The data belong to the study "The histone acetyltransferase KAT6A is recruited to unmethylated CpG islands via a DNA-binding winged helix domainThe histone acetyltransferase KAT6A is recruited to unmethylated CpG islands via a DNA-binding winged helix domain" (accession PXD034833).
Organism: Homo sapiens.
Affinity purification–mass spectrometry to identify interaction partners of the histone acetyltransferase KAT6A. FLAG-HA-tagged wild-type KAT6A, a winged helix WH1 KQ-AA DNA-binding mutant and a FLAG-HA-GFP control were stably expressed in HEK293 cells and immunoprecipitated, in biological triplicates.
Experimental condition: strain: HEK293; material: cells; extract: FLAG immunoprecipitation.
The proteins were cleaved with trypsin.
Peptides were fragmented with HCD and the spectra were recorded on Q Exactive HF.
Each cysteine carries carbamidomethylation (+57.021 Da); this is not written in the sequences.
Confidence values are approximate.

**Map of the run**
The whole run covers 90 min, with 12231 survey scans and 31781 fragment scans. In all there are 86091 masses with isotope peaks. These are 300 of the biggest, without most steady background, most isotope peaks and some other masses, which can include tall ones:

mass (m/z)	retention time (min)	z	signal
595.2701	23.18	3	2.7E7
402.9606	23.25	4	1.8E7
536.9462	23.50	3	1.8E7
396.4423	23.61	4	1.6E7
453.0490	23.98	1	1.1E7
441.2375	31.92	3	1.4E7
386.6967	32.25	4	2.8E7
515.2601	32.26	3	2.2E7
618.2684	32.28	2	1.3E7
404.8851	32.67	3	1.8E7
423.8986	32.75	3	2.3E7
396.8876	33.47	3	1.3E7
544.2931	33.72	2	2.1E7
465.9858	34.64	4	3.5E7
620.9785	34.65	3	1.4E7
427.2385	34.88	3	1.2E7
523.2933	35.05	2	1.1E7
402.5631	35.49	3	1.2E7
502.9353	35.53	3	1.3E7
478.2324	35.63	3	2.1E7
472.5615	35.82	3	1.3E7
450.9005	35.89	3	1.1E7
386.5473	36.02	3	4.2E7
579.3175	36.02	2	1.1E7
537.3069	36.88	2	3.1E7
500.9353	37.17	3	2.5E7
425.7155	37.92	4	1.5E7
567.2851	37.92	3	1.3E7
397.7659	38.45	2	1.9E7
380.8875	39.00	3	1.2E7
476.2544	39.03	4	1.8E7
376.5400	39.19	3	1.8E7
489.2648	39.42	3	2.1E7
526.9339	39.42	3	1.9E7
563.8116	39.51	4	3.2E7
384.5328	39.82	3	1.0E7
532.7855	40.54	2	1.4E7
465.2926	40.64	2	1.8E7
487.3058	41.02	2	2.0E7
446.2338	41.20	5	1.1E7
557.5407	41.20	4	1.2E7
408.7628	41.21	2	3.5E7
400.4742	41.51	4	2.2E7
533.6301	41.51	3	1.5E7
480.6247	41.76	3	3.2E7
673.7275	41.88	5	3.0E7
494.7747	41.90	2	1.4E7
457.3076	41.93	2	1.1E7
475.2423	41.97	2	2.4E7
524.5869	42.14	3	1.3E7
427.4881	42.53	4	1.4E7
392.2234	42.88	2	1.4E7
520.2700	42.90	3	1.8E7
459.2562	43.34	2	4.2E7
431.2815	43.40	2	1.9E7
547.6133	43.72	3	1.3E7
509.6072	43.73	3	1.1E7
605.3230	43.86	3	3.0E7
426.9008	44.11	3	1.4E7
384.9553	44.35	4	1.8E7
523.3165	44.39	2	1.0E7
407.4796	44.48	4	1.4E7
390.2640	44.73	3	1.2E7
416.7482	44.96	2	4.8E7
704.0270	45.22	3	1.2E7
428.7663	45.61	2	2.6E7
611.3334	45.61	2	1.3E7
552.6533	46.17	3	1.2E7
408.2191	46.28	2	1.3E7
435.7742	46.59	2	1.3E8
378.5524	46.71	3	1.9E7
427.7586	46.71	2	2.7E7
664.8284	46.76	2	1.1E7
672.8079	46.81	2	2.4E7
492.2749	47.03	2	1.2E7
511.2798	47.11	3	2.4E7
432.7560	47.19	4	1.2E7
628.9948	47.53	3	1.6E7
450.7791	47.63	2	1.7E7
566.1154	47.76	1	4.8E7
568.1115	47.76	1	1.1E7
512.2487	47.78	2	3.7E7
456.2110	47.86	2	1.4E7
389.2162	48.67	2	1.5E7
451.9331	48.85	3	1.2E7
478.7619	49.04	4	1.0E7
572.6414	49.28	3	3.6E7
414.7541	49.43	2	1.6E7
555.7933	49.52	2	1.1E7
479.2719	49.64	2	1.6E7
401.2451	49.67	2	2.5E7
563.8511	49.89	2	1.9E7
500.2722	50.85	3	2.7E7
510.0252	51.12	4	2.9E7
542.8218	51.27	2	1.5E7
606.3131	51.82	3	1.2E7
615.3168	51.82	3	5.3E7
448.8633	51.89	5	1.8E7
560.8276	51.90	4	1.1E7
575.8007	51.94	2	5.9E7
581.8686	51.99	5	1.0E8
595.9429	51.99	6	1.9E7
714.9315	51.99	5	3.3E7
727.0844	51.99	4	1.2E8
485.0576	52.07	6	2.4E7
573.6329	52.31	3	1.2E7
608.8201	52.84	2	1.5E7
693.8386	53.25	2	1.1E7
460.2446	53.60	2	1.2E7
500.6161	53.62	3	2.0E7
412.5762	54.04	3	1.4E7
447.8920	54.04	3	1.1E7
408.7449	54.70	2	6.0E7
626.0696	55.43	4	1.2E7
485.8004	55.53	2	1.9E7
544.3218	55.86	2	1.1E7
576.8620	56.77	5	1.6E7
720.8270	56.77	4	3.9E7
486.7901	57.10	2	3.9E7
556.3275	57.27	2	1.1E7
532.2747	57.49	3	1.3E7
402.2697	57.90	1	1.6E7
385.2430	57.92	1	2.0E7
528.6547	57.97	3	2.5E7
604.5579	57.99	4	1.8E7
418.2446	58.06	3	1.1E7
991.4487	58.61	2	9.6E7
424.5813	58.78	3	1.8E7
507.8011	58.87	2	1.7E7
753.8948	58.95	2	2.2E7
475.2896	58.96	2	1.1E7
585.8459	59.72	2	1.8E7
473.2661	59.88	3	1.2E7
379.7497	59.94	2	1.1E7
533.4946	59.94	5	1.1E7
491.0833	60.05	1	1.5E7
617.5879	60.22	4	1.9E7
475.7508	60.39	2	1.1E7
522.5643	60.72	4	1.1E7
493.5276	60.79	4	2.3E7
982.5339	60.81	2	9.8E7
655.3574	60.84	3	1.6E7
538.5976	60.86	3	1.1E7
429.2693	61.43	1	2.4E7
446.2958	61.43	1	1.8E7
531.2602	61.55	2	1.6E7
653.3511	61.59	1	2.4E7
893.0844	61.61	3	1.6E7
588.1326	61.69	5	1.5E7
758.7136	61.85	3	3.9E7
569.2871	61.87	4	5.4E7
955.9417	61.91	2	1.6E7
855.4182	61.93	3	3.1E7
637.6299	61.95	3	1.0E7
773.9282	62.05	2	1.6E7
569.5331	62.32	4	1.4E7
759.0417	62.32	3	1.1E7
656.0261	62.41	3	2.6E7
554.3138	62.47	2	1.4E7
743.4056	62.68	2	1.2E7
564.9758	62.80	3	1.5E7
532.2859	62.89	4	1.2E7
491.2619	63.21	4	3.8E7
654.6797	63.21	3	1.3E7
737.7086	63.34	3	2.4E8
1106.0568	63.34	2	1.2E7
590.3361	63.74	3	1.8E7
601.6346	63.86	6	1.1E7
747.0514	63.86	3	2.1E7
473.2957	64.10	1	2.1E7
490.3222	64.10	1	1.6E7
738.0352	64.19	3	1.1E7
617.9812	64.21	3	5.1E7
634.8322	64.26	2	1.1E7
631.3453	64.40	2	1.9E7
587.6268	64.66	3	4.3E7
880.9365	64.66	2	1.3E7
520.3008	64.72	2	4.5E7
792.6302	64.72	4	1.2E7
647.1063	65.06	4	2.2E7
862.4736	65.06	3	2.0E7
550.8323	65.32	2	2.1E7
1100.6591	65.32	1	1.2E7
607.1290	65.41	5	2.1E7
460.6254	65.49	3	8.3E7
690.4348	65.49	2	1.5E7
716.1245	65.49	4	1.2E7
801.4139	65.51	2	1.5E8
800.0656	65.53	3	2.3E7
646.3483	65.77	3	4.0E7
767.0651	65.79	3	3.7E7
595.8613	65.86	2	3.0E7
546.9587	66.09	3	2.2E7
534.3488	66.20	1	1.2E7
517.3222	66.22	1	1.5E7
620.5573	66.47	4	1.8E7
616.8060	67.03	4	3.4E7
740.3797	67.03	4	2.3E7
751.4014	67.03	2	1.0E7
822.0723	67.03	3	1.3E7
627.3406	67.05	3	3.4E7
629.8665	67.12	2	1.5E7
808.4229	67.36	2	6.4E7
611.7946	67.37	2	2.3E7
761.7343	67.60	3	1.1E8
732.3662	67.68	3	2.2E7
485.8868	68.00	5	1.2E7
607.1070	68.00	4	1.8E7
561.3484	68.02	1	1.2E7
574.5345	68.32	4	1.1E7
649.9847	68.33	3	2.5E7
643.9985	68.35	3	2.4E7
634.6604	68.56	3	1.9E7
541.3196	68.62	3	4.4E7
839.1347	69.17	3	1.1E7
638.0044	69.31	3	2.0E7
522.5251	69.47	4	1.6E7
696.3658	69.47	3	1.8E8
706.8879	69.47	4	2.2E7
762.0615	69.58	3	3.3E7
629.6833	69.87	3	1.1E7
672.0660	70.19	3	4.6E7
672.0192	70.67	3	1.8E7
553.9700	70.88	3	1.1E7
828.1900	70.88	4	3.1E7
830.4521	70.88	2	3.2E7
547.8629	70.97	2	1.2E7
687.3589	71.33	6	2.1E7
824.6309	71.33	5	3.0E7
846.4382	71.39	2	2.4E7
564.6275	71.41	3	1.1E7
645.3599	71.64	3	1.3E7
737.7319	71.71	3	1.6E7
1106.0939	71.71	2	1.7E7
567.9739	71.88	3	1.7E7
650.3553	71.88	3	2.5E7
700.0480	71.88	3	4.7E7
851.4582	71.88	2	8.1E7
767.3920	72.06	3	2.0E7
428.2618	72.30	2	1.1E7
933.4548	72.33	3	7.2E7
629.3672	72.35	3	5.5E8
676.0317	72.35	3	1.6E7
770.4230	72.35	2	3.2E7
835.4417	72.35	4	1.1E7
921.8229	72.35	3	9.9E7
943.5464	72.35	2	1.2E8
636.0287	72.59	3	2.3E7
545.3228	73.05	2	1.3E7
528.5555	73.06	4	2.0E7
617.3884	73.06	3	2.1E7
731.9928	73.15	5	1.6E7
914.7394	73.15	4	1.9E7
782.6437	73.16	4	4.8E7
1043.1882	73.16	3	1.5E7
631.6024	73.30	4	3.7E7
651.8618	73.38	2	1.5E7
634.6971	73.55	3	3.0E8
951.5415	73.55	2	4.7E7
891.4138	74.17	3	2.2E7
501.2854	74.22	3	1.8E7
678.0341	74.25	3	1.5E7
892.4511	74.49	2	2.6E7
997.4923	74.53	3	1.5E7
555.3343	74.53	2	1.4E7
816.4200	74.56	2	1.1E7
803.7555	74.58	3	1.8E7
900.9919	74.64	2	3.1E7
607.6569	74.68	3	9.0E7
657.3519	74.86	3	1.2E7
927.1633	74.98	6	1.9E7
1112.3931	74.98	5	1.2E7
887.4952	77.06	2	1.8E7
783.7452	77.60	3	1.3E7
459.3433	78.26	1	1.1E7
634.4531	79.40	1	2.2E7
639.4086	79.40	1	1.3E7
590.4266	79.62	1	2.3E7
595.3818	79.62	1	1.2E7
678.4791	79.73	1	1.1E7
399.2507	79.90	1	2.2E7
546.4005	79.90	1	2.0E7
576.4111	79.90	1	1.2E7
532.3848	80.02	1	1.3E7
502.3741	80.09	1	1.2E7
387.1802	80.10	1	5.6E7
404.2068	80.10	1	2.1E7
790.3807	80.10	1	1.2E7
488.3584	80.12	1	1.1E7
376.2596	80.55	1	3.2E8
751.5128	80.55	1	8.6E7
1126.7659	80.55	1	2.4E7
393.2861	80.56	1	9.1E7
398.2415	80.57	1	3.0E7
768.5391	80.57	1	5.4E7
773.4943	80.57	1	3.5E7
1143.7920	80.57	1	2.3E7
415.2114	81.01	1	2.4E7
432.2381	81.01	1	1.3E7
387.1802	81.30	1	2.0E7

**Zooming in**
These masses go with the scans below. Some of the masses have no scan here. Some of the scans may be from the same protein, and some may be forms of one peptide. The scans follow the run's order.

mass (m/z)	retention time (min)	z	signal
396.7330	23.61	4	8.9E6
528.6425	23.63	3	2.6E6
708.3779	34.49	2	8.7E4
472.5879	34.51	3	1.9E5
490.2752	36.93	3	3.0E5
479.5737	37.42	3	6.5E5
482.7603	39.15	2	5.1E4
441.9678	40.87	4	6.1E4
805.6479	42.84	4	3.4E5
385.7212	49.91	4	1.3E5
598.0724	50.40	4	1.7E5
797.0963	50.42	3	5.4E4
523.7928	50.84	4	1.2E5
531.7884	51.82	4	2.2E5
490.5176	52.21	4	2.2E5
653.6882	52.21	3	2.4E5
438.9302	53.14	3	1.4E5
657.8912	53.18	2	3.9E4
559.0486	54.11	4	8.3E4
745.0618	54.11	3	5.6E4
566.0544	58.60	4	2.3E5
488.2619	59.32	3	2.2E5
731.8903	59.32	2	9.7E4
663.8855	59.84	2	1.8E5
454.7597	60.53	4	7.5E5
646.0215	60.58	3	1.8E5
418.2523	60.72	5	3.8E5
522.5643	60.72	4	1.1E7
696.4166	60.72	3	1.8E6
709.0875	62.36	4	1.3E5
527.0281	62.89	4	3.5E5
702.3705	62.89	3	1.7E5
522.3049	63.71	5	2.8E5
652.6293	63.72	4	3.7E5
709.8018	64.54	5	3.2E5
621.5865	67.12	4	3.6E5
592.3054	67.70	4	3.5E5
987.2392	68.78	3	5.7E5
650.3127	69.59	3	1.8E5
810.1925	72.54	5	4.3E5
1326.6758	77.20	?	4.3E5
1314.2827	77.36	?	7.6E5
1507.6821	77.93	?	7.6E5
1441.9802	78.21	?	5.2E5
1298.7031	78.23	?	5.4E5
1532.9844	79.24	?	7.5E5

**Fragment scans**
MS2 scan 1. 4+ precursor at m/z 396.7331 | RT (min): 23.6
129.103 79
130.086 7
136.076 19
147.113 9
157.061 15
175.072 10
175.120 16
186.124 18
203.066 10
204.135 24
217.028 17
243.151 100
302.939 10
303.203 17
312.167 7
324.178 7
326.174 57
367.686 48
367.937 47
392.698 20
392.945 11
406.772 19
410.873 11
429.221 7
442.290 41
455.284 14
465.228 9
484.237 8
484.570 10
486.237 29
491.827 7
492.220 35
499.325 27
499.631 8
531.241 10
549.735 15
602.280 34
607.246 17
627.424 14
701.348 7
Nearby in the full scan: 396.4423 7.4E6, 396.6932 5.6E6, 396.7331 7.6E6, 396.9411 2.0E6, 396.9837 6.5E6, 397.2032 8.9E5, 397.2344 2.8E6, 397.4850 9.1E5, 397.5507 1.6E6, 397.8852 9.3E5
Fragment annotation:
129.10: y1-H2O
130.09: y1-NH3
147.11: y1
175.07: a2
186.12: y2-H2O
203.07: b2
204.14: y2
303.20: y3
406.77: y8^2
442.29: y9^2
491.83: y10^2
499.33: y5
499.63: y15^3
531.24: b5
602.28: b6
627.42: y6
701.35: b7
First choice: SDEKAAVAGKKPVVGK
Probability correct: 0.99
Protein: Large ribosomal subunit protein uL4 (RPL4, P36578)

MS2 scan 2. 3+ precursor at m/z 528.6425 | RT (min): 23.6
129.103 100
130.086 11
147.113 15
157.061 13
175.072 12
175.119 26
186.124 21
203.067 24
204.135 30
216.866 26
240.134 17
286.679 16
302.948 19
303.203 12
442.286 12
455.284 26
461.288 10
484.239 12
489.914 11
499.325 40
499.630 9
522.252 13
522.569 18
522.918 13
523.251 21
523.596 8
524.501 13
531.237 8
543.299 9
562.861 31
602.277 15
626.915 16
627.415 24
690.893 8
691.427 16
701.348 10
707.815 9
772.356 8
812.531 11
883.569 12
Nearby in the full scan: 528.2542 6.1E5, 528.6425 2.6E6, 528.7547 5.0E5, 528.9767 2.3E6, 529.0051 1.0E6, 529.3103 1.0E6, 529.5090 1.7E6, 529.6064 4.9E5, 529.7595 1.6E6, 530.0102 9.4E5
The same neutral mass as scan 1, at another charge and at about the same time. Recurring here: scan 1's b7, y1, y2, y3, y5, y6, y9^2 and y15^3.
Fragment annotation:
129.10: y1-H2O
130.09: y1-NH3
147.11: y1
175.07: a2
186.12: y2-H2O
203.07: b2
204.14: y2
303.20: y3
442.29: y9^2
461.29: y14^3
499.33: y5
499.63: y15^3
531.24: b5
543.30: b11^2
562.86: y12^2
602.28: b6
626.92: y13^2
627.42: y6
690.89: b14^2
691.43: y14^2
701.35: b7
812.53: y8
883.57: y9
First choice: SDEKAAVAGKKPVVGK
Probability correct: 0.99
Protein: Large ribosomal subunit protein uL4 (RPL4, P36578)

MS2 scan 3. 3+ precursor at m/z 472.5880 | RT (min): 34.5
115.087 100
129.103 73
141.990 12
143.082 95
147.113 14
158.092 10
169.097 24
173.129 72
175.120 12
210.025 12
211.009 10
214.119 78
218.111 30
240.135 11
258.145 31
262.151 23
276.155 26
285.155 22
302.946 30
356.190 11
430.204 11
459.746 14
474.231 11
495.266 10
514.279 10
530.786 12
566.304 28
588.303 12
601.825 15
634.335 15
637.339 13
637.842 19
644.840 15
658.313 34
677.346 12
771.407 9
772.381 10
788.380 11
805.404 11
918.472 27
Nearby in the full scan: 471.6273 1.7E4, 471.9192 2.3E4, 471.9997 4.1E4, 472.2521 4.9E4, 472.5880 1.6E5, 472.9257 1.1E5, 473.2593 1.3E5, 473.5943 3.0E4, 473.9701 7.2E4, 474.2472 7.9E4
Fragment annotation:
115.09: a2
129.10: y1-H2O
143.08: b2
147.11: y1
214.12: b3
258.15: y2-H2O
276.16: y2
285.16: b4
356.19: b5
459.75: y8^2
495.27: y9^2
530.79: y10^2
566.30: y11^2
588.30: y5-H2O
601.83: y12^2
637.34: y13^2
637.84: y13^2 13C
677.35: y6
788.38: y7-NH3
805.40: y7
First choice: AAAAAAALQAKSDEK
Probability correct: 0.99
Protein: Large ribosomal subunit protein uL4 (RPL4, P36578)

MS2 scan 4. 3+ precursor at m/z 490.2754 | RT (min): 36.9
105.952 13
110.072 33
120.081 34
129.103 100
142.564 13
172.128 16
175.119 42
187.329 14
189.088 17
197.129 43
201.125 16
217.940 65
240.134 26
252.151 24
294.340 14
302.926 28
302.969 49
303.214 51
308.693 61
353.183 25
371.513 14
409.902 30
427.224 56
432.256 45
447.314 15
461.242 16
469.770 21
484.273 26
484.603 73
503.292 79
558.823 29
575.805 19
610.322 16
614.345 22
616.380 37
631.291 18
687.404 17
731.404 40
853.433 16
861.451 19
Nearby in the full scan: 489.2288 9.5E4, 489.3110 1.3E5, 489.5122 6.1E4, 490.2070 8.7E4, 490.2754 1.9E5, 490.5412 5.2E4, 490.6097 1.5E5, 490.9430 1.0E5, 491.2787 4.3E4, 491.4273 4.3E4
Fragment annotation:
175.12: y1
197.13: a2
252.15: y4^2
303.21: y2
308.69: y5^2
353.18: b3
427.22: b7^2
432.26: y3
484.27: parent-H2O^3
484.60: parent-NH3^3
503.29: y4
558.82: y9^2
610.32: b5
614.35: y10-NH3^2
616.38: y5
731.40: y6
853.43: b7
First choice: (pyro)-QLQKEKDLAEKR
Probability correct: 0.99
Protein: U4/U6.U5 tri-snRNP-associated protein 1 (SART1, O43290)

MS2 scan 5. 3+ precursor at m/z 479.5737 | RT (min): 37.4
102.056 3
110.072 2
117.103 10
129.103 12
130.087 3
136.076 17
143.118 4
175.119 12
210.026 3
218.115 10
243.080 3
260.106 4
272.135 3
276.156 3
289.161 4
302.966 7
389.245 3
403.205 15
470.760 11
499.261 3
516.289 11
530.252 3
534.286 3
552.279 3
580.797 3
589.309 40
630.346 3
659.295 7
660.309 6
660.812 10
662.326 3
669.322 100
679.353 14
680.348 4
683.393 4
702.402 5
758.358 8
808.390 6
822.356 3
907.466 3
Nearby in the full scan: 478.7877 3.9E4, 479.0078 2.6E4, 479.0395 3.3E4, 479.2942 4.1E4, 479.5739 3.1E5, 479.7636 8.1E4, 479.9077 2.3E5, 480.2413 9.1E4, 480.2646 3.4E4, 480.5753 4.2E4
Fragment annotation:
129.10: y1-H2O
130.09: y1-NH3
530.25: b4
662.33: y6-NH3
679.35: y6
758.36: b6
907.47: y8
First choice: RRGCDLSFPSNK
Probability correct: 0.40
Protein: E3 ubiquitin-protein ligase CHFR (CHFR, Q96EP1), if the peptide is right

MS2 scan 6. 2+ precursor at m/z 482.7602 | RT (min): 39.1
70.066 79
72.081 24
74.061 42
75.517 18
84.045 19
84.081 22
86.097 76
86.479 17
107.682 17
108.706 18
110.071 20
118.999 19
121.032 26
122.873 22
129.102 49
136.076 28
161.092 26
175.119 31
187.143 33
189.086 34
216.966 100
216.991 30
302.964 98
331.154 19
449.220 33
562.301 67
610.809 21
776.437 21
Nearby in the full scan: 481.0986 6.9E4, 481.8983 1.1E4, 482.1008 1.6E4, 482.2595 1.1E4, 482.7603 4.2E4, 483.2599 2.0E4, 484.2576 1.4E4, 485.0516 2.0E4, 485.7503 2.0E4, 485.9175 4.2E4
Fragment annotation:
74.06: a1
84.08: imm(K-NH3)
86.10: imm(L/I)
129.10: y1-H2O
161.09: a2
189.09: b2
449.22: y4
562.30: y5
776.44: y7
First choice: TSTILACAK
Probability correct: 0.70
Protein: Replication factor C subunit 5 (RFC5, P40937), if the peptide is right

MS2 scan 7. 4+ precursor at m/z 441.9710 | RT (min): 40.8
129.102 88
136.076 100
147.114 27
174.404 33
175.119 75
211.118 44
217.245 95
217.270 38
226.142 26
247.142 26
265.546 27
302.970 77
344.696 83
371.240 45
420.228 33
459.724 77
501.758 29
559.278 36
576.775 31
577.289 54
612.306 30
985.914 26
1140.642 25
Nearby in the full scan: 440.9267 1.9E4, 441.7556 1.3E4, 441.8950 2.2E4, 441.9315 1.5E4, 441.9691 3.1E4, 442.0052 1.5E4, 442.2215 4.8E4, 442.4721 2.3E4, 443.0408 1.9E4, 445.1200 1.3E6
Fragment annotation:
136.08: imm(Y)
175.12: y1
420.23: y6^2
501.76: y7^2
559.28: y8^2
577.29: b5
First choice: KLYGDADYLEERHR
Probability correct: 0.90
Protein: CTP synthase 1 (CTPS1, P17812)

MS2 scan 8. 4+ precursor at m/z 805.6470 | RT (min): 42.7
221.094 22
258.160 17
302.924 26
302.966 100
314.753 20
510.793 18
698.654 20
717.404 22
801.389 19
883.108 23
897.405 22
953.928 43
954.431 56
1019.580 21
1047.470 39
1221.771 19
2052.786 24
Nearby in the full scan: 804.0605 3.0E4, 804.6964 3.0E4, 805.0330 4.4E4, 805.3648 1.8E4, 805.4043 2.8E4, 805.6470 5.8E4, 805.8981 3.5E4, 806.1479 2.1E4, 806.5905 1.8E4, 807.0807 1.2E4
Fragment annotation: no assignments
First choice: unknown

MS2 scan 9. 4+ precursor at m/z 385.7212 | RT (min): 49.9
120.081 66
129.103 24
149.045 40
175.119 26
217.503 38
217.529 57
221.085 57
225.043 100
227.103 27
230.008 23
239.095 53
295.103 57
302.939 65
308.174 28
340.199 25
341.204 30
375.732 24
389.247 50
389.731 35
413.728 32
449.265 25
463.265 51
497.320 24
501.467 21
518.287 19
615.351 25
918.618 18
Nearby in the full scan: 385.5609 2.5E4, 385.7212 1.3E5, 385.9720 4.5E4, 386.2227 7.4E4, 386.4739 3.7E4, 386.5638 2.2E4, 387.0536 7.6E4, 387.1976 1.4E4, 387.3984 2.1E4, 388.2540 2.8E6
Fragment annotation:
120.08: imm(F)
175.12: y1
308.17: y5^2
341.20: b6^2
389.25: y3
389.73: b7^2
463.27: b8^2
518.29: y4
615.35: y5
First choice: AKRPEVPFPEITR
Probability correct: 0.99
Protein: High mobility group protein 20A (HMG20A, Q9NP66)

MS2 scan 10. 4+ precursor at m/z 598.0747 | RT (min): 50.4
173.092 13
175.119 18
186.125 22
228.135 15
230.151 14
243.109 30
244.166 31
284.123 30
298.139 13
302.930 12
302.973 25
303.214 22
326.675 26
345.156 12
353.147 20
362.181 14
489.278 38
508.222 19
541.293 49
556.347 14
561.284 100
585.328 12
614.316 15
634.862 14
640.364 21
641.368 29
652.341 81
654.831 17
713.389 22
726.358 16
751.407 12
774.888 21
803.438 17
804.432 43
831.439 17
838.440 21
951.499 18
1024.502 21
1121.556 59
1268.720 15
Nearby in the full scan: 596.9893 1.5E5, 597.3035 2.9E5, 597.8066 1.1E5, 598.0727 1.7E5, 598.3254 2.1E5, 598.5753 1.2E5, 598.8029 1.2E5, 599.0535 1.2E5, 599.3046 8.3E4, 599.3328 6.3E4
Fragment annotation:
175.12: y1
186.13: b2
228.14: int NL
230.15: int TK
284.12: int PGE
298.14: b3-NH3
303.21: y2
326.68: y5^2
489.28: y4
561.28: y10^2
585.33: b11^2
614.32: b6
634.86: b12^2
652.34: y5
713.39: b7
751.41: y6
838.44: y7
1024.50: y9
1121.56: y10
1268.72: b12
First choice: GKEDALVTKNLVPGESVYGEKR
Probability correct: 0.99
Protein: rRNA 2'-O-methyltransferase fibrillarin (FBL, P22087)

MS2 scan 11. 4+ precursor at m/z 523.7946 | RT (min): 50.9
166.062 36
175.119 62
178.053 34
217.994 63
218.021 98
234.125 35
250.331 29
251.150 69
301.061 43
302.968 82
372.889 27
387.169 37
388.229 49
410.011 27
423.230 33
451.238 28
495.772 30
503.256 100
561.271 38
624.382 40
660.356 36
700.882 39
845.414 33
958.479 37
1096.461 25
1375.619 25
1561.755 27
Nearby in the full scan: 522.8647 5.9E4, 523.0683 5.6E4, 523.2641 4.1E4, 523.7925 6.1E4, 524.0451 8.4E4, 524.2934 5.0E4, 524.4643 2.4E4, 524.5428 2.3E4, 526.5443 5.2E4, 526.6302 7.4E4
Fragment annotation:
175.12: y1
251.15: b2
388.23: y3
451.24: b4
503.26: y4
624.38: b11^2
660.36: y17^3
700.88: y12^2
845.41: y7
958.48: y8
First choice: IHAEIKNSLKIDNLDVNR
Probability correct: 0.99
Protein: PC4 and SFRS1-interacting protein (PSIP1, O75475)

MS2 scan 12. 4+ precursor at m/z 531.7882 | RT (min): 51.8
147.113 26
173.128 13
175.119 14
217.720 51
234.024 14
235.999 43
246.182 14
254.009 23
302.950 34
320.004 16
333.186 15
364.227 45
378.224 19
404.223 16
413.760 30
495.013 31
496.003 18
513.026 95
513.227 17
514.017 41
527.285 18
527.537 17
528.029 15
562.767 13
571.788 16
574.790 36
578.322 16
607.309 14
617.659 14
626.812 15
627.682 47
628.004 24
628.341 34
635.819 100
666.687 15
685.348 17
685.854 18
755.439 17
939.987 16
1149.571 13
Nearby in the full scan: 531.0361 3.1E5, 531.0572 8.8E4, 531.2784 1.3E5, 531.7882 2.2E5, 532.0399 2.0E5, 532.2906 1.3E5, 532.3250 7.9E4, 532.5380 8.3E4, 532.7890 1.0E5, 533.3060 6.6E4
Fragment annotation:
147.11: y1
246.18: y2
378.22: b6^2
527.29: parent-H2O^4
527.54: parent-NH3^4
571.79: y9^2
607.31: y10^2
626.81: y11-H2O^2
627.68: y16^3
635.82: y11^2
685.35: y12^2
685.85: y12^2 13C
755.44: b6
939.99: b16^2
First choice: DKLREIVGASTNWRDHVK
Probability correct: 0.90
Protein: Acyl-coenzyme A thioesterase 9, mitochondrial (ACOT9, Q9Y305)

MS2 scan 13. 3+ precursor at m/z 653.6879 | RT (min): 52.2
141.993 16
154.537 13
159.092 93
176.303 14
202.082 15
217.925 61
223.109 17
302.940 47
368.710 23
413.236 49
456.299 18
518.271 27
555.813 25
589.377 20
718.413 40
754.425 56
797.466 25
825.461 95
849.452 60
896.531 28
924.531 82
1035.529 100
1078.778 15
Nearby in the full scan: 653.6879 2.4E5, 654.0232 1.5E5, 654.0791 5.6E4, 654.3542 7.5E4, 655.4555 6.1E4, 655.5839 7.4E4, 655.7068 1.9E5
Fragment annotation:
159.09: imm(W)
202.08: int SN
368.71: b7-H2O^2
413.24: b8^2
456.30: b4
518.27: y8^2
555.81: b10^2
589.38: y5
718.41: y6
754.43: b7
797.47: a8
825.46: b8
849.45: y7
896.53: a9
924.53: b9
1035.53: y8
First choice: SRVLPSNAVWMENSKLK
Probability correct: 0.90
Protein: Acyl-coenzyme A thioesterase 9, mitochondrial (ACOT9, Q9Y305)

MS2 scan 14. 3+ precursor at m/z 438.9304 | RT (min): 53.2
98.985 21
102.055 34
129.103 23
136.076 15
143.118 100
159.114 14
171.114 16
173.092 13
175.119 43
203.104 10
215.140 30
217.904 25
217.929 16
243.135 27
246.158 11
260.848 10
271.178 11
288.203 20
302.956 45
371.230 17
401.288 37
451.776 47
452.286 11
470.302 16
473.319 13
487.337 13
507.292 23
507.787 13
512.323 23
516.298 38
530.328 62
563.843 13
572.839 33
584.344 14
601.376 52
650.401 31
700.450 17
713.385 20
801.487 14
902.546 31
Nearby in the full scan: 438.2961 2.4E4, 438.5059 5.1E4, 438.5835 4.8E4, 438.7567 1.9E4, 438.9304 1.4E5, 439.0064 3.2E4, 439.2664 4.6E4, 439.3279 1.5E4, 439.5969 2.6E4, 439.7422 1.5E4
Fragment annotation:
102.06: imm(E)
143.12: a2
171.11: b2
175.12: y1
203.10: int TT
215.14: int LE-CO
243.14: int LE
246.16: y2
451.78: y8^2
473.32: y4
507.29: y9-H2O^2
507.79: y9-NH3^2
516.30: y9^2
572.84: y10^2
601.38: y5
700.45: y6
801.49: y7
902.55: y8
First choice: GLLETTVQKVAR
Probability correct: 0.99
Protein: U4/U6.U5 tri-snRNP-associated protein 1 (SART1, O43290)
Apparently also in the isolation window: KLEVNEAELLR [z=3] - y2 288.20, b3 371.23, y3 401.29, b4 470.30, y4 530.33, b5 584.34, b6 713.39

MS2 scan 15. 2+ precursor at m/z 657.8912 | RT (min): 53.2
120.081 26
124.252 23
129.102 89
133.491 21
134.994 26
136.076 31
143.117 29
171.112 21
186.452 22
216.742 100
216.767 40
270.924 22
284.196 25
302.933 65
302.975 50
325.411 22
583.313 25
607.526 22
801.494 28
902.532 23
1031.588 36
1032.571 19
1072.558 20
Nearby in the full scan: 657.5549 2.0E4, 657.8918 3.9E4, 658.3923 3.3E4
The same neutral mass as scan 14, at another charge and at about the same time. The peaks in common include scan 14's b2, y7 and y8.
Fragment annotation:
143.12: a2
171.11: b2
284.20: b3
801.49: y7
902.53: y8
1031.59: y9
First choice: GLLETTVQKVAR
Probability correct: 0.90
Protein: U4/U6.U5 tri-snRNP-associated protein 1 (SART1, O43290)

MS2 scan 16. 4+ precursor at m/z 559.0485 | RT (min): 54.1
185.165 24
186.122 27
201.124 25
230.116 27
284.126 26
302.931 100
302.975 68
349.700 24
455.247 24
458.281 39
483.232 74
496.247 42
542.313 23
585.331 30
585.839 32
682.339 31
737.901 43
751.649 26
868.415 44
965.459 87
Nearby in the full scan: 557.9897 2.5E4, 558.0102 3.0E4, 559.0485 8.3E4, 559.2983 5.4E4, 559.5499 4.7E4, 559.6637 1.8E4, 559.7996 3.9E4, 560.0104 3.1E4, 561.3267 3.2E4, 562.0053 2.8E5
Against scan 10, this peptide measures about 156.10 Da lighter. The peaks in common include scan 10's b2 and b11^2. Shifted by that mass, divided by the ion's charge: scan 10's y5 to 496.25 (y4 here), y7 to 682.34 (y6 here), y9 to 868.42 (y8 here), y10 to 965.46 (y9 here), y10^2 to 483.23 (y9^2 here).
Fragment annotation:
186.12: b2
201.12: int VT
284.13: int PGE
483.23: y9^2
496.25: y4
585.33: b11^2
682.34: y6
868.42: y8
965.46: y9
First choice: GKEDALVTKNLVPGESVYGEK
Probability correct: 0.90
Protein: rRNA 2'-O-methyltransferase fibrillarin (FBL, P22087)

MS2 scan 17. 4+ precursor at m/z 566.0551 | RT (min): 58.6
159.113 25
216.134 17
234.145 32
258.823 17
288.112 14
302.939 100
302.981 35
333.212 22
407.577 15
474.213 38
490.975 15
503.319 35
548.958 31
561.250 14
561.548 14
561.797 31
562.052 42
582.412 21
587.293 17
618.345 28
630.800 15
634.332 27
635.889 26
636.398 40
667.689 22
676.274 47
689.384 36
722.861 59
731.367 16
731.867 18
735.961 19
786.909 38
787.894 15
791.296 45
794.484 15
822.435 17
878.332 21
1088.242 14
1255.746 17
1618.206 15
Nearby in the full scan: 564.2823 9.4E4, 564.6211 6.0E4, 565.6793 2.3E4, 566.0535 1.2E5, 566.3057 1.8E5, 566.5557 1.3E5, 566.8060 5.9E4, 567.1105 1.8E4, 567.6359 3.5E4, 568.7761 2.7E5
Fragment annotation:
216.13: y2-H2O
234.15: y2
333.21: y3
474.21: b4
490.98: y14^3
503.32: y5
561.25: b5
561.55: parent-H2O^4
561.80: parent-NH3^4
562.05: parent-NH3^4 13C
618.35: y6
630.80: b11^2
635.89: y12^2
676.27: b6
689.38: y7
722.86: b13^2
735.96: y14^2
786.91: b14^2
791.30: b7
822.44: b15^2
878.33: b8
First choice: RMGESDDSILRLAKADGIVSK
Probability correct: 0.99
Protein: Small ribosomal subunit protein eS21 (RPS21, P63220)

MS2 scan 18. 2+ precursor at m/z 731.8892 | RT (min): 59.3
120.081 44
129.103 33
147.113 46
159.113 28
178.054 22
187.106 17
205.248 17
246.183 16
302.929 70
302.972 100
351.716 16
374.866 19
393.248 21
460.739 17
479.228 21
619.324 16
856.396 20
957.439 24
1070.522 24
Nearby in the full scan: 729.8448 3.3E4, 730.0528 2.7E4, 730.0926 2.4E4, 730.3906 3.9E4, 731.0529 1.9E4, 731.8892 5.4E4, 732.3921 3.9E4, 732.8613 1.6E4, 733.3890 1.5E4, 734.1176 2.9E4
Fragment annotation:
120.08: imm(F)
129.10: y1-H2O
147.11: y1
246.18: y2
393.25: y3
479.23: b8^2
856.40: b7
957.44: b8
1070.52: b9
First choice: NRLEPMDTIFVK
Probability correct: 0.90
Protein: Rho GTPase-activating protein 21 (ARHGAP21, Q5T5U3)

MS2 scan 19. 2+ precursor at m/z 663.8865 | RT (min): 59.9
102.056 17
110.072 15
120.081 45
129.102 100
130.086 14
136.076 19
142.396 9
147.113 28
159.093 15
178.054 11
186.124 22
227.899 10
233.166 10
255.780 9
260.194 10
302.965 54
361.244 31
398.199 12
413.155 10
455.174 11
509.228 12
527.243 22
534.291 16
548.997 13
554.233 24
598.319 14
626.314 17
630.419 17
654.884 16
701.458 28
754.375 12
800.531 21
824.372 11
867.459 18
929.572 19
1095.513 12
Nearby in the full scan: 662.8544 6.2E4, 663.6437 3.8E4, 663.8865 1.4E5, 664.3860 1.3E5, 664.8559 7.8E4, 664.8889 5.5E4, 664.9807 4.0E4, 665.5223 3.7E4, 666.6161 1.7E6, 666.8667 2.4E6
Fragment annotation:
102.06: imm(E)
129.10: y1-H2O
130.09: y1-NH3
147.11: y1
186.12: int GK
260.19: y2
361.24: y3
398.20: b4
509.23: b5-H2O
527.24: b5
534.29: b11^2
598.32: a6
626.31: b6
630.42: y6
654.88: parent-H2O^2
701.46: y7
754.38: b8
800.53: y8
867.46: b9
929.57: y9
First choice: (pyro)-QTGKEVAGLVTLK
Probability correct: 0.99
Protein: Large ribosomal subunit protein uL11m (MRPL11, Q9Y3B7)

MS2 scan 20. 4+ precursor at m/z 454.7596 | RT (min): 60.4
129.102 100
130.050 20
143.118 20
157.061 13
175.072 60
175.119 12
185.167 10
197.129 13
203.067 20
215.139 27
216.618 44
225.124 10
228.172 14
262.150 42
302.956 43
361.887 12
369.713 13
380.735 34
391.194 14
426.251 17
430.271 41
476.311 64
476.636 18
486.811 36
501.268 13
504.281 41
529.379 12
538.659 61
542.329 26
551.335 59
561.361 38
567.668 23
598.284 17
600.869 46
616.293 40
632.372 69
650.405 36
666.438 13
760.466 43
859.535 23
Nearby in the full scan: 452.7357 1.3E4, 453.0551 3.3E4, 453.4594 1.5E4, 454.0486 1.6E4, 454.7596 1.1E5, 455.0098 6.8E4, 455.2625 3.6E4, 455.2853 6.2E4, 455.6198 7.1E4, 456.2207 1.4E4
Fragment annotation:
175.07: a2
175.12: y1
203.07: b2
228.17: int KV
262.15: y2
380.74: y6^2
391.19: y3
430.27: y7^2
476.64: y12^3
486.81: y8^2
504.28: y4
538.66: y14^3
542.33: y9-H2O^2
551.34: y9^2
567.67: y15^3
598.28: b6-H2O
600.87: y10^2
616.29: b6
632.37: y5
650.41: y11^2
760.47: y6
859.54: y7
First choice: DSGEKVVEIVKKLESR
Probability correct: 0.99
Protein: U4/U6.U5 tri-snRNP-associated protein 1 (SART1, O43290)

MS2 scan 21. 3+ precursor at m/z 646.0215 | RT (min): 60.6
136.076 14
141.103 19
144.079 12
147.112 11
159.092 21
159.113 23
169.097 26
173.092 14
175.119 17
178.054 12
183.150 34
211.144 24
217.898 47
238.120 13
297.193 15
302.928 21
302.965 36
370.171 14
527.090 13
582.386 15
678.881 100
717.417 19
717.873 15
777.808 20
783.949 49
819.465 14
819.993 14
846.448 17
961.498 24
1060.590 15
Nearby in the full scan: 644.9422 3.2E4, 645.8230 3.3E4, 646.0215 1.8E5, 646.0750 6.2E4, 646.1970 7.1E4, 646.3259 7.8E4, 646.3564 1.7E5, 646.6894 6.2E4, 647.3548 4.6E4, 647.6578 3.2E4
Fragment annotation:
175.12: y1
297.19: int PAK
370.17: b5
678.88: y13^2
717.42: y7
783.95: y15^2
819.47: y16^2
961.50: y9
First choice: GGSPAPLPAKVDEATSGLIR
Probability correct: 0.90
Protein: BRD4-interacting chromatin-remodeling complex-associated protein (BICRA, Q9NZM4)

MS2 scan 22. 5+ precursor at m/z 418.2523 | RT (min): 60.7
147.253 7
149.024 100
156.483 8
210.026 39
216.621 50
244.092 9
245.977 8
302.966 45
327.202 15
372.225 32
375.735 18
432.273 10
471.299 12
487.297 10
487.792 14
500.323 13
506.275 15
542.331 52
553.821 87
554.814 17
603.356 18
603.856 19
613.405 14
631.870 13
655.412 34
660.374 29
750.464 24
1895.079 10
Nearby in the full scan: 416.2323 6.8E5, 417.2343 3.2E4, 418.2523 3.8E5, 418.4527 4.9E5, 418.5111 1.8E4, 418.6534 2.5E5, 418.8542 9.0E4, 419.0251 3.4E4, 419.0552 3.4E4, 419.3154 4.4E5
Fragment annotation:
244.09: int DQ
327.20: int LAAA
372.23: y4
375.74: y7^2
432.27: y8^2
471.30: b5
487.79: y9-NH3^2
500.32: y5
542.33: b6
553.82: y10^2
603.36: y11^2
603.86: b13-H2O^2
613.41: y6
631.87: y12^2
655.41: b7
660.37: y13^2
750.46: y7
First choice: SKLAAAILGGVDQIHIKPGAK
Probability correct: 0.99
Protein: rRNA 2'-O-methyltransferase fibrillarin (FBL, P22087)

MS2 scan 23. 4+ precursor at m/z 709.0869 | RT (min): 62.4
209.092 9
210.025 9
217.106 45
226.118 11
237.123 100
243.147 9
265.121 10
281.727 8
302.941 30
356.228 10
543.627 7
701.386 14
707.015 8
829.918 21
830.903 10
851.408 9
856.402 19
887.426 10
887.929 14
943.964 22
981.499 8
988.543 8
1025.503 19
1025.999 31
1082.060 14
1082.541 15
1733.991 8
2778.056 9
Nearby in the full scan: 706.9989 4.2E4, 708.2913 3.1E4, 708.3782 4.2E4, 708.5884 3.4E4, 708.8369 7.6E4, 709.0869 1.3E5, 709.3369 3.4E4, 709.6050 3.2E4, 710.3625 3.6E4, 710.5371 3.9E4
Fragment annotation:
226.12: int GPA
237.12: a2
265.12: b2
701.39: y7
829.92: y15^2
856.40: y23^3
887.43: y16^2
887.93: y16^2 13C
943.96: y17^2
1025.50: y18^2
1026.00: y18^2 13C
1082.06: y19^2
First choice: TYGESMLYLDGQRHFNSMSGPATLR as its M+2 isotope
Probability correct: 0.90
Protein: Acyl-coenzyme A thioesterase 9, mitochondrial (ACOT9, Q9Y305)

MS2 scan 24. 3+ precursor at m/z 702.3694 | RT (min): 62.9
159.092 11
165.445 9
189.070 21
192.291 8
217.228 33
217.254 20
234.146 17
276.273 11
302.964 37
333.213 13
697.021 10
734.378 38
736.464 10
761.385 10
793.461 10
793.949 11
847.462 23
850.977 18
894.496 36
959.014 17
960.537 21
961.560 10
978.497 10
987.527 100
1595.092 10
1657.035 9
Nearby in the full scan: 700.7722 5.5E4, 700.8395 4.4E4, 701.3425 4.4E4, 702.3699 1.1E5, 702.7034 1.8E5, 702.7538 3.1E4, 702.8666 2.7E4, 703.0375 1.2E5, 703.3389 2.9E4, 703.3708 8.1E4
Fragment annotation:
189.07: b2
234.15: y2
333.21: y3
793.46: y15^2
850.98: y16^2
894.50: y17^2
959.01: y18^2
987.53: y19^2
First choice: MGESDDSILRLAKADGIVSK
Probability correct: 0.90
Protein: Small ribosomal subunit protein eS21 (RPS21, P63220)

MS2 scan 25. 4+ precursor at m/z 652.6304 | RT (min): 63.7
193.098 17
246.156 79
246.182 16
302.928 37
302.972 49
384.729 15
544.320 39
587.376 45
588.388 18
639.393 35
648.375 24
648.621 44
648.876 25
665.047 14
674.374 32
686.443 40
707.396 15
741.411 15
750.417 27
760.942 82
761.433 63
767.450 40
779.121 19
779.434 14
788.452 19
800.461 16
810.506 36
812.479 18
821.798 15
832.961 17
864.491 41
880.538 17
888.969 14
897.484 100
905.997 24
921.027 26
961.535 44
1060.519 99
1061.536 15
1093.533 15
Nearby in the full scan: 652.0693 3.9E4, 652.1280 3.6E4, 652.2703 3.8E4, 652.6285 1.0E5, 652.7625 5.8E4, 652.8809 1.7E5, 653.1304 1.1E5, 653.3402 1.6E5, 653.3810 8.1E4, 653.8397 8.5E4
Fragment annotation:
246.18: y2
544.32: y10^2
587.38: y5
639.39: b5
648.38: parent-NH3^4
648.62: parent-NH3^4 13C
648.88: parent-NH3^4 13C2
674.37: b17^3
686.44: y6
707.40: b18^3
750.42: b19^3
760.94: b12^2
767.45: b6
800.46: y14^2
832.96: b14^2
864.49: y15^2
880.54: b7
888.97: b15-NH3^2
897.48: b15^2
921.03: y16^2
961.54: b16^2
First choice: LRQLQQLQQLRDSGEKVVEIVK
Probability correct: 0.99
Protein: U4/U6.U5 tri-snRNP-associated protein 1 (SART1, O43290)

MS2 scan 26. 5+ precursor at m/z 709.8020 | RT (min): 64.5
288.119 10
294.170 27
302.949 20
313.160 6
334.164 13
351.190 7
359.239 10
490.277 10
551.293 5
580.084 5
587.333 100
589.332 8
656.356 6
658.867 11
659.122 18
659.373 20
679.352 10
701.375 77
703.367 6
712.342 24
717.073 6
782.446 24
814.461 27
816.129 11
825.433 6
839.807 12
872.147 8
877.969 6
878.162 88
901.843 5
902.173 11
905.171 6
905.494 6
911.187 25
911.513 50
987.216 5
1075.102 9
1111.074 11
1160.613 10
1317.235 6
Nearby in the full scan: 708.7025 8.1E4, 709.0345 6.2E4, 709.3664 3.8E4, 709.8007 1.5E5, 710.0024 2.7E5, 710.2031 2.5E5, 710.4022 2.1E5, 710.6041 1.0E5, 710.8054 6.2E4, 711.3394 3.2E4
Fragment annotation:
288.12: int TAD
294.17: y5^2
351.19: y6^2
359.24: y3
490.28: y4
587.33: y5
701.38: y6
717.07: b20^3
782.45: b22^3
814.46: y7
816.13: b23^3
839.81: b24^3
878.16: b25^3
911.19: b26^3
1075.10: b20^2
First choice: LGLKPLEVNAIKKEAGTKEEPVTADVINPMALR
Probability correct: 0.90
Protein: U4/U6.U5 tri-snRNP-associated protein 1 (SART1, O43290)

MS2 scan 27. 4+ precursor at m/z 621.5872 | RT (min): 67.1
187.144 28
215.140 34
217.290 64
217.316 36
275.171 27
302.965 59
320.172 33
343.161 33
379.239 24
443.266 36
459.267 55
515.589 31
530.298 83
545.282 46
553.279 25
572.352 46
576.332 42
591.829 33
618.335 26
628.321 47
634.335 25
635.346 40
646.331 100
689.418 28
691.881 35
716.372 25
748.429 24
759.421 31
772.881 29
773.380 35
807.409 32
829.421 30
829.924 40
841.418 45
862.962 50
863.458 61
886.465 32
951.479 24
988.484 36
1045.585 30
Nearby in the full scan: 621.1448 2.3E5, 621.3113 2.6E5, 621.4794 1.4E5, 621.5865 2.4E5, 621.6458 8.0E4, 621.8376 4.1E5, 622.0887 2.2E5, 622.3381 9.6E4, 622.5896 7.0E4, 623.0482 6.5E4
Fragment annotation:
187.14: int TL-CO
215.14: int TL
275.17: y2
320.17: b2
343.16: int LND
459.27: y8^2
545.28: b4
576.33: y5
591.83: y10^2
618.34: a5
628.32: b5-H2O
635.35: y11^2
646.33: b5
689.42: y6
691.88: y12^2
748.43: y13^2
759.42: b6
841.42: b14^2
862.96: y15^2
863.46: y15^2 13C
988.48: b8
1045.59: y9
First choice: YRPQTLNDLISHQDILSTIQK
Probability correct: 0.99
Protein: Replication factor C subunit 5 (RFC5, P40937)

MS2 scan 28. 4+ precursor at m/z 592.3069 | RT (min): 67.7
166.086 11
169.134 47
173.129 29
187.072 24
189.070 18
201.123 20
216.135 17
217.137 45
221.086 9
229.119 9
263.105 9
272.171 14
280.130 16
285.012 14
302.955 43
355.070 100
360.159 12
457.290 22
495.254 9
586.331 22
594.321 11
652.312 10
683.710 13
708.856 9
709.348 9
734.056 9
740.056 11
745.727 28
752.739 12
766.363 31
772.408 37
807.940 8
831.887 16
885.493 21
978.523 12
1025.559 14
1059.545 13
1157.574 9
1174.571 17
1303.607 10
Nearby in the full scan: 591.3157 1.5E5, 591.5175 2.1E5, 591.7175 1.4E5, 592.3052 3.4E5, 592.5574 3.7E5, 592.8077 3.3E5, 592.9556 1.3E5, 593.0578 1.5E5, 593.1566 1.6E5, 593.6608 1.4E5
Compared with scan 24, the neutral mass is about 261.11 Da heavier. The peaks in common include that scan's b2. Moved by the same mass: scan 24's y2 to 495.25 (y4 here), y3 to 594.32 (y5 here).
Fragment annotation:
166.09: y1
189.07: b2
263.11: y2-NH3
280.13: y2
495.25: y4
594.32: y5
683.71: y19^3
708.86: b13^2
745.73: y21^3
First choice: MGESDDSILRLAKADGIVSKNF
Probability correct: 0.90
Protein: Small ribosomal subunit protein eS21 (RPS21, P63220)

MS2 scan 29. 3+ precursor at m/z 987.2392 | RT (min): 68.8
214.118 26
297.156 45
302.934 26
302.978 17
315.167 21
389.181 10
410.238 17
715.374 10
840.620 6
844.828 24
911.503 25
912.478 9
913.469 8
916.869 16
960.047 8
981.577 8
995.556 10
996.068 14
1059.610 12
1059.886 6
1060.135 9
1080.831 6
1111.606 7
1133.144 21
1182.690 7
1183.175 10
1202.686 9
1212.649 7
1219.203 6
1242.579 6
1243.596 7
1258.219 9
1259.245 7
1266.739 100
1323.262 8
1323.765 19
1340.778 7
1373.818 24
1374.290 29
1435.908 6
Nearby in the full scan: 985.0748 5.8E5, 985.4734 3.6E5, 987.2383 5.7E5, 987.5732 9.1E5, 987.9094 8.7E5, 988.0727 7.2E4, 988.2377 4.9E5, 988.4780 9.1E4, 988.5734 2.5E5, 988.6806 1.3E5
Fragment annotation:
214.12: b2
297.16: b3-H2O
315.17: b3
410.24: b4-H2O
960.05: y16^2
981.58: parent-NH3^3
995.56: y17^2
1059.61: y18^2
1111.61: y9-NH3
1133.14: y19^2
1182.69: y20^2
1258.22: y22-NH3^2
1266.74: y22^2
1323.26: y23^2
1323.77: y11-NH3
1340.78: y11
1373.82: y24^2
First choice: NVTLPAVFKAPIRPDIVNFVHTNLRK
Probability correct: 0.90
Protein: Large ribosomal subunit protein uL4 (RPL4, P36578)

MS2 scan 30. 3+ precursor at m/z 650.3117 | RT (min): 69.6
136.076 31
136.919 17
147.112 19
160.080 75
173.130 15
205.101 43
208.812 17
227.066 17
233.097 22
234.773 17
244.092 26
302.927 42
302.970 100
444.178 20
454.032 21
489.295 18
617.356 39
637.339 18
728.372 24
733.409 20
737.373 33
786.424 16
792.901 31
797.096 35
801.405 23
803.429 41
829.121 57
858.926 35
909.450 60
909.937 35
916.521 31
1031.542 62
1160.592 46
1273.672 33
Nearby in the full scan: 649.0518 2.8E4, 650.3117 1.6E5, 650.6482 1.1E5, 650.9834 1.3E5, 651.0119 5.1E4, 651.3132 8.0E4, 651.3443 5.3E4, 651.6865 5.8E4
Fragment annotation:
147.11: y1
205.10: a2
233.10: b2
244.09: int DQ
489.30: y3
617.36: y4
637.34: y9^2
728.37: y11-H2O^2
737.37: y11^2
792.90: y12-NH3^2
801.41: y12^2
803.43: y5
858.93: y13^2
909.45: y14^2
916.52: y6
1031.54: y7
1160.59: y8
1273.67: y9
First choice: MTDQEAIQ(deam)DLWQWRK
Probability correct: 0.99
Protein: Nucleophosmin (NPM1, P06748)

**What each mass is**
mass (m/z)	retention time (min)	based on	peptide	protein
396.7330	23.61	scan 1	SDEKAAVAGKKPVVGK	RPL4
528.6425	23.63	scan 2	SDEKAAVAGKKPVVGK	RPL4
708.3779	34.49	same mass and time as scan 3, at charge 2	AAAAAAALQAKSDEK	RPL4
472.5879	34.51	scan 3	AAAAAAALQAKSDEK	RPL4
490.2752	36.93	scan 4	(pyro)-QLQKEKDLAEKR	SART1
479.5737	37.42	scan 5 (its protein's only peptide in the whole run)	RRGCDLSFPSNK (only a guess)	CHFR, if the peptide is right (rests on one peptide)
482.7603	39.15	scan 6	TSTILACAK (uncertain)	RFC5, if the peptide is right
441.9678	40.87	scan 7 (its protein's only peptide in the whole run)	KLYGDADYLEERHR	CTPS1 (rests on one peptide)
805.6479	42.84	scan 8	not assigned	-
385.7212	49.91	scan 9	AKRPEVPFPEITR	HMG20A
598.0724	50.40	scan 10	GKEDALVTKNLVPGESVYGEKR	FBL
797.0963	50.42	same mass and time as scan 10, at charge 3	GKEDALVTKNLVPGESVYGEKR	FBL
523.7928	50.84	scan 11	IHAEIKNSLKIDNLDVNR	PSIP1
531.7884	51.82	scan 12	DKLREIVGASTNWRDHVK	ACOT9
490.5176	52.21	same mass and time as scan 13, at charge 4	SRVLPSNAVWMENSKLK	ACOT9
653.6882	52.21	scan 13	SRVLPSNAVWMENSKLK	ACOT9
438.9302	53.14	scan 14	GLLETTVQKVAR	SART1
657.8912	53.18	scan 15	GLLETTVQKVAR	SART1
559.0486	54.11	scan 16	GKEDALVTKNLVPGESVYGEK	FBL
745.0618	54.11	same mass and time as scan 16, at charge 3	GKEDALVTKNLVPGESVYGEK	FBL
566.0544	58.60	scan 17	RMGESDDSILRLAKADGIVSK	RPS21
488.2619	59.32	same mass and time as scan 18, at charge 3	NRLEPMDTIFVK	ARHGAP21
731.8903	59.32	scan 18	NRLEPMDTIFVK	ARHGAP21
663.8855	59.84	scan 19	(pyro)-QTGKEVAGLVTLK	MRPL11
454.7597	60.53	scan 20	DSGEKVVEIVKKLESR	SART1
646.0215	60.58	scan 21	GGSPAPLPAKVDEATSGLIR	BICRA
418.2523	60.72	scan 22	SKLAAAILGGVDQIHIKPGAK	FBL
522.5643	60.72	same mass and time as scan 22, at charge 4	SKLAAAILGGVDQIHIKPGAK	FBL
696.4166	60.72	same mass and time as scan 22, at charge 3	SKLAAAILGGVDQIHIKPGAK	FBL
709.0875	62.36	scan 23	TYGESMLYLDGQRHFNSMSGPATLR as its M+2 isotope	ACOT9
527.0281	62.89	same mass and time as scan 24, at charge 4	MGESDDSILRLAKADGIVSK	RPS21
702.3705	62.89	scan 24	MGESDDSILRLAKADGIVSK	RPS21
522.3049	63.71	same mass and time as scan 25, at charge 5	LRQLQQLQQLRDSGEKVVEIVK	SART1
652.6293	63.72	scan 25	LRQLQQLQQLRDSGEKVVEIVK	SART1
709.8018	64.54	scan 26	LGLKPLEVNAIKKEAGTKEEPVTADVINPMALR	SART1
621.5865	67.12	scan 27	YRPQTLNDLISHQDILSTIQK	RFC5
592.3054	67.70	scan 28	MGESDDSILRLAKADGIVSKNF	RPS21
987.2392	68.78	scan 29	NVTLPAVFKAPIRPDIVNFVHTNLRK	RPL4
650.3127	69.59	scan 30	MTDQEAIQ(deam)DLWQWRK	NPM1
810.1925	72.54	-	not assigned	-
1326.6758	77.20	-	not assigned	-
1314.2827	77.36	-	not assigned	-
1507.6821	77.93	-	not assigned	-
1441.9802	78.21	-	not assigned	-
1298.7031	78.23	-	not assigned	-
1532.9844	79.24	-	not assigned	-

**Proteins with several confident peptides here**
- Scans 1, 2, 3 and 29: 3 peptides of Large ribosomal subunit protein uL4 (RPL4, P36578). These scans cover residues 21-46 and 354-380 of its 427 residues.
- Scans 4, 14, 15, 20, 25 and 26: 5 peptides of U4/U6.U5 tri-snRNP-associated protein 1 (SART1, O43290). These scans cover residues 130-162, 209-220, 509-535 and 649-660 of its 800 residues.
- Scans 10, 16 and 22: 3 peptides of rRNA 2'-O-methyltransferase fibrillarin (FBL, P22087). These scans cover residues 101-122 and 142-162 of its 321 residues.
- Scans 12, 13 and 23: 3 peptides of Acyl-coenzyme A thioesterase 9, mitochondrial (ACOT9, Q9Y305). These scans cover residues 42-59, 278-294 and 408-432 of its 439 residues.
- Scans 17, 24 and 28: 3 peptides of Small ribosomal subunit protein eS21 (RPS21, P63220). These scans cover residues 61-83 of its 83 residues.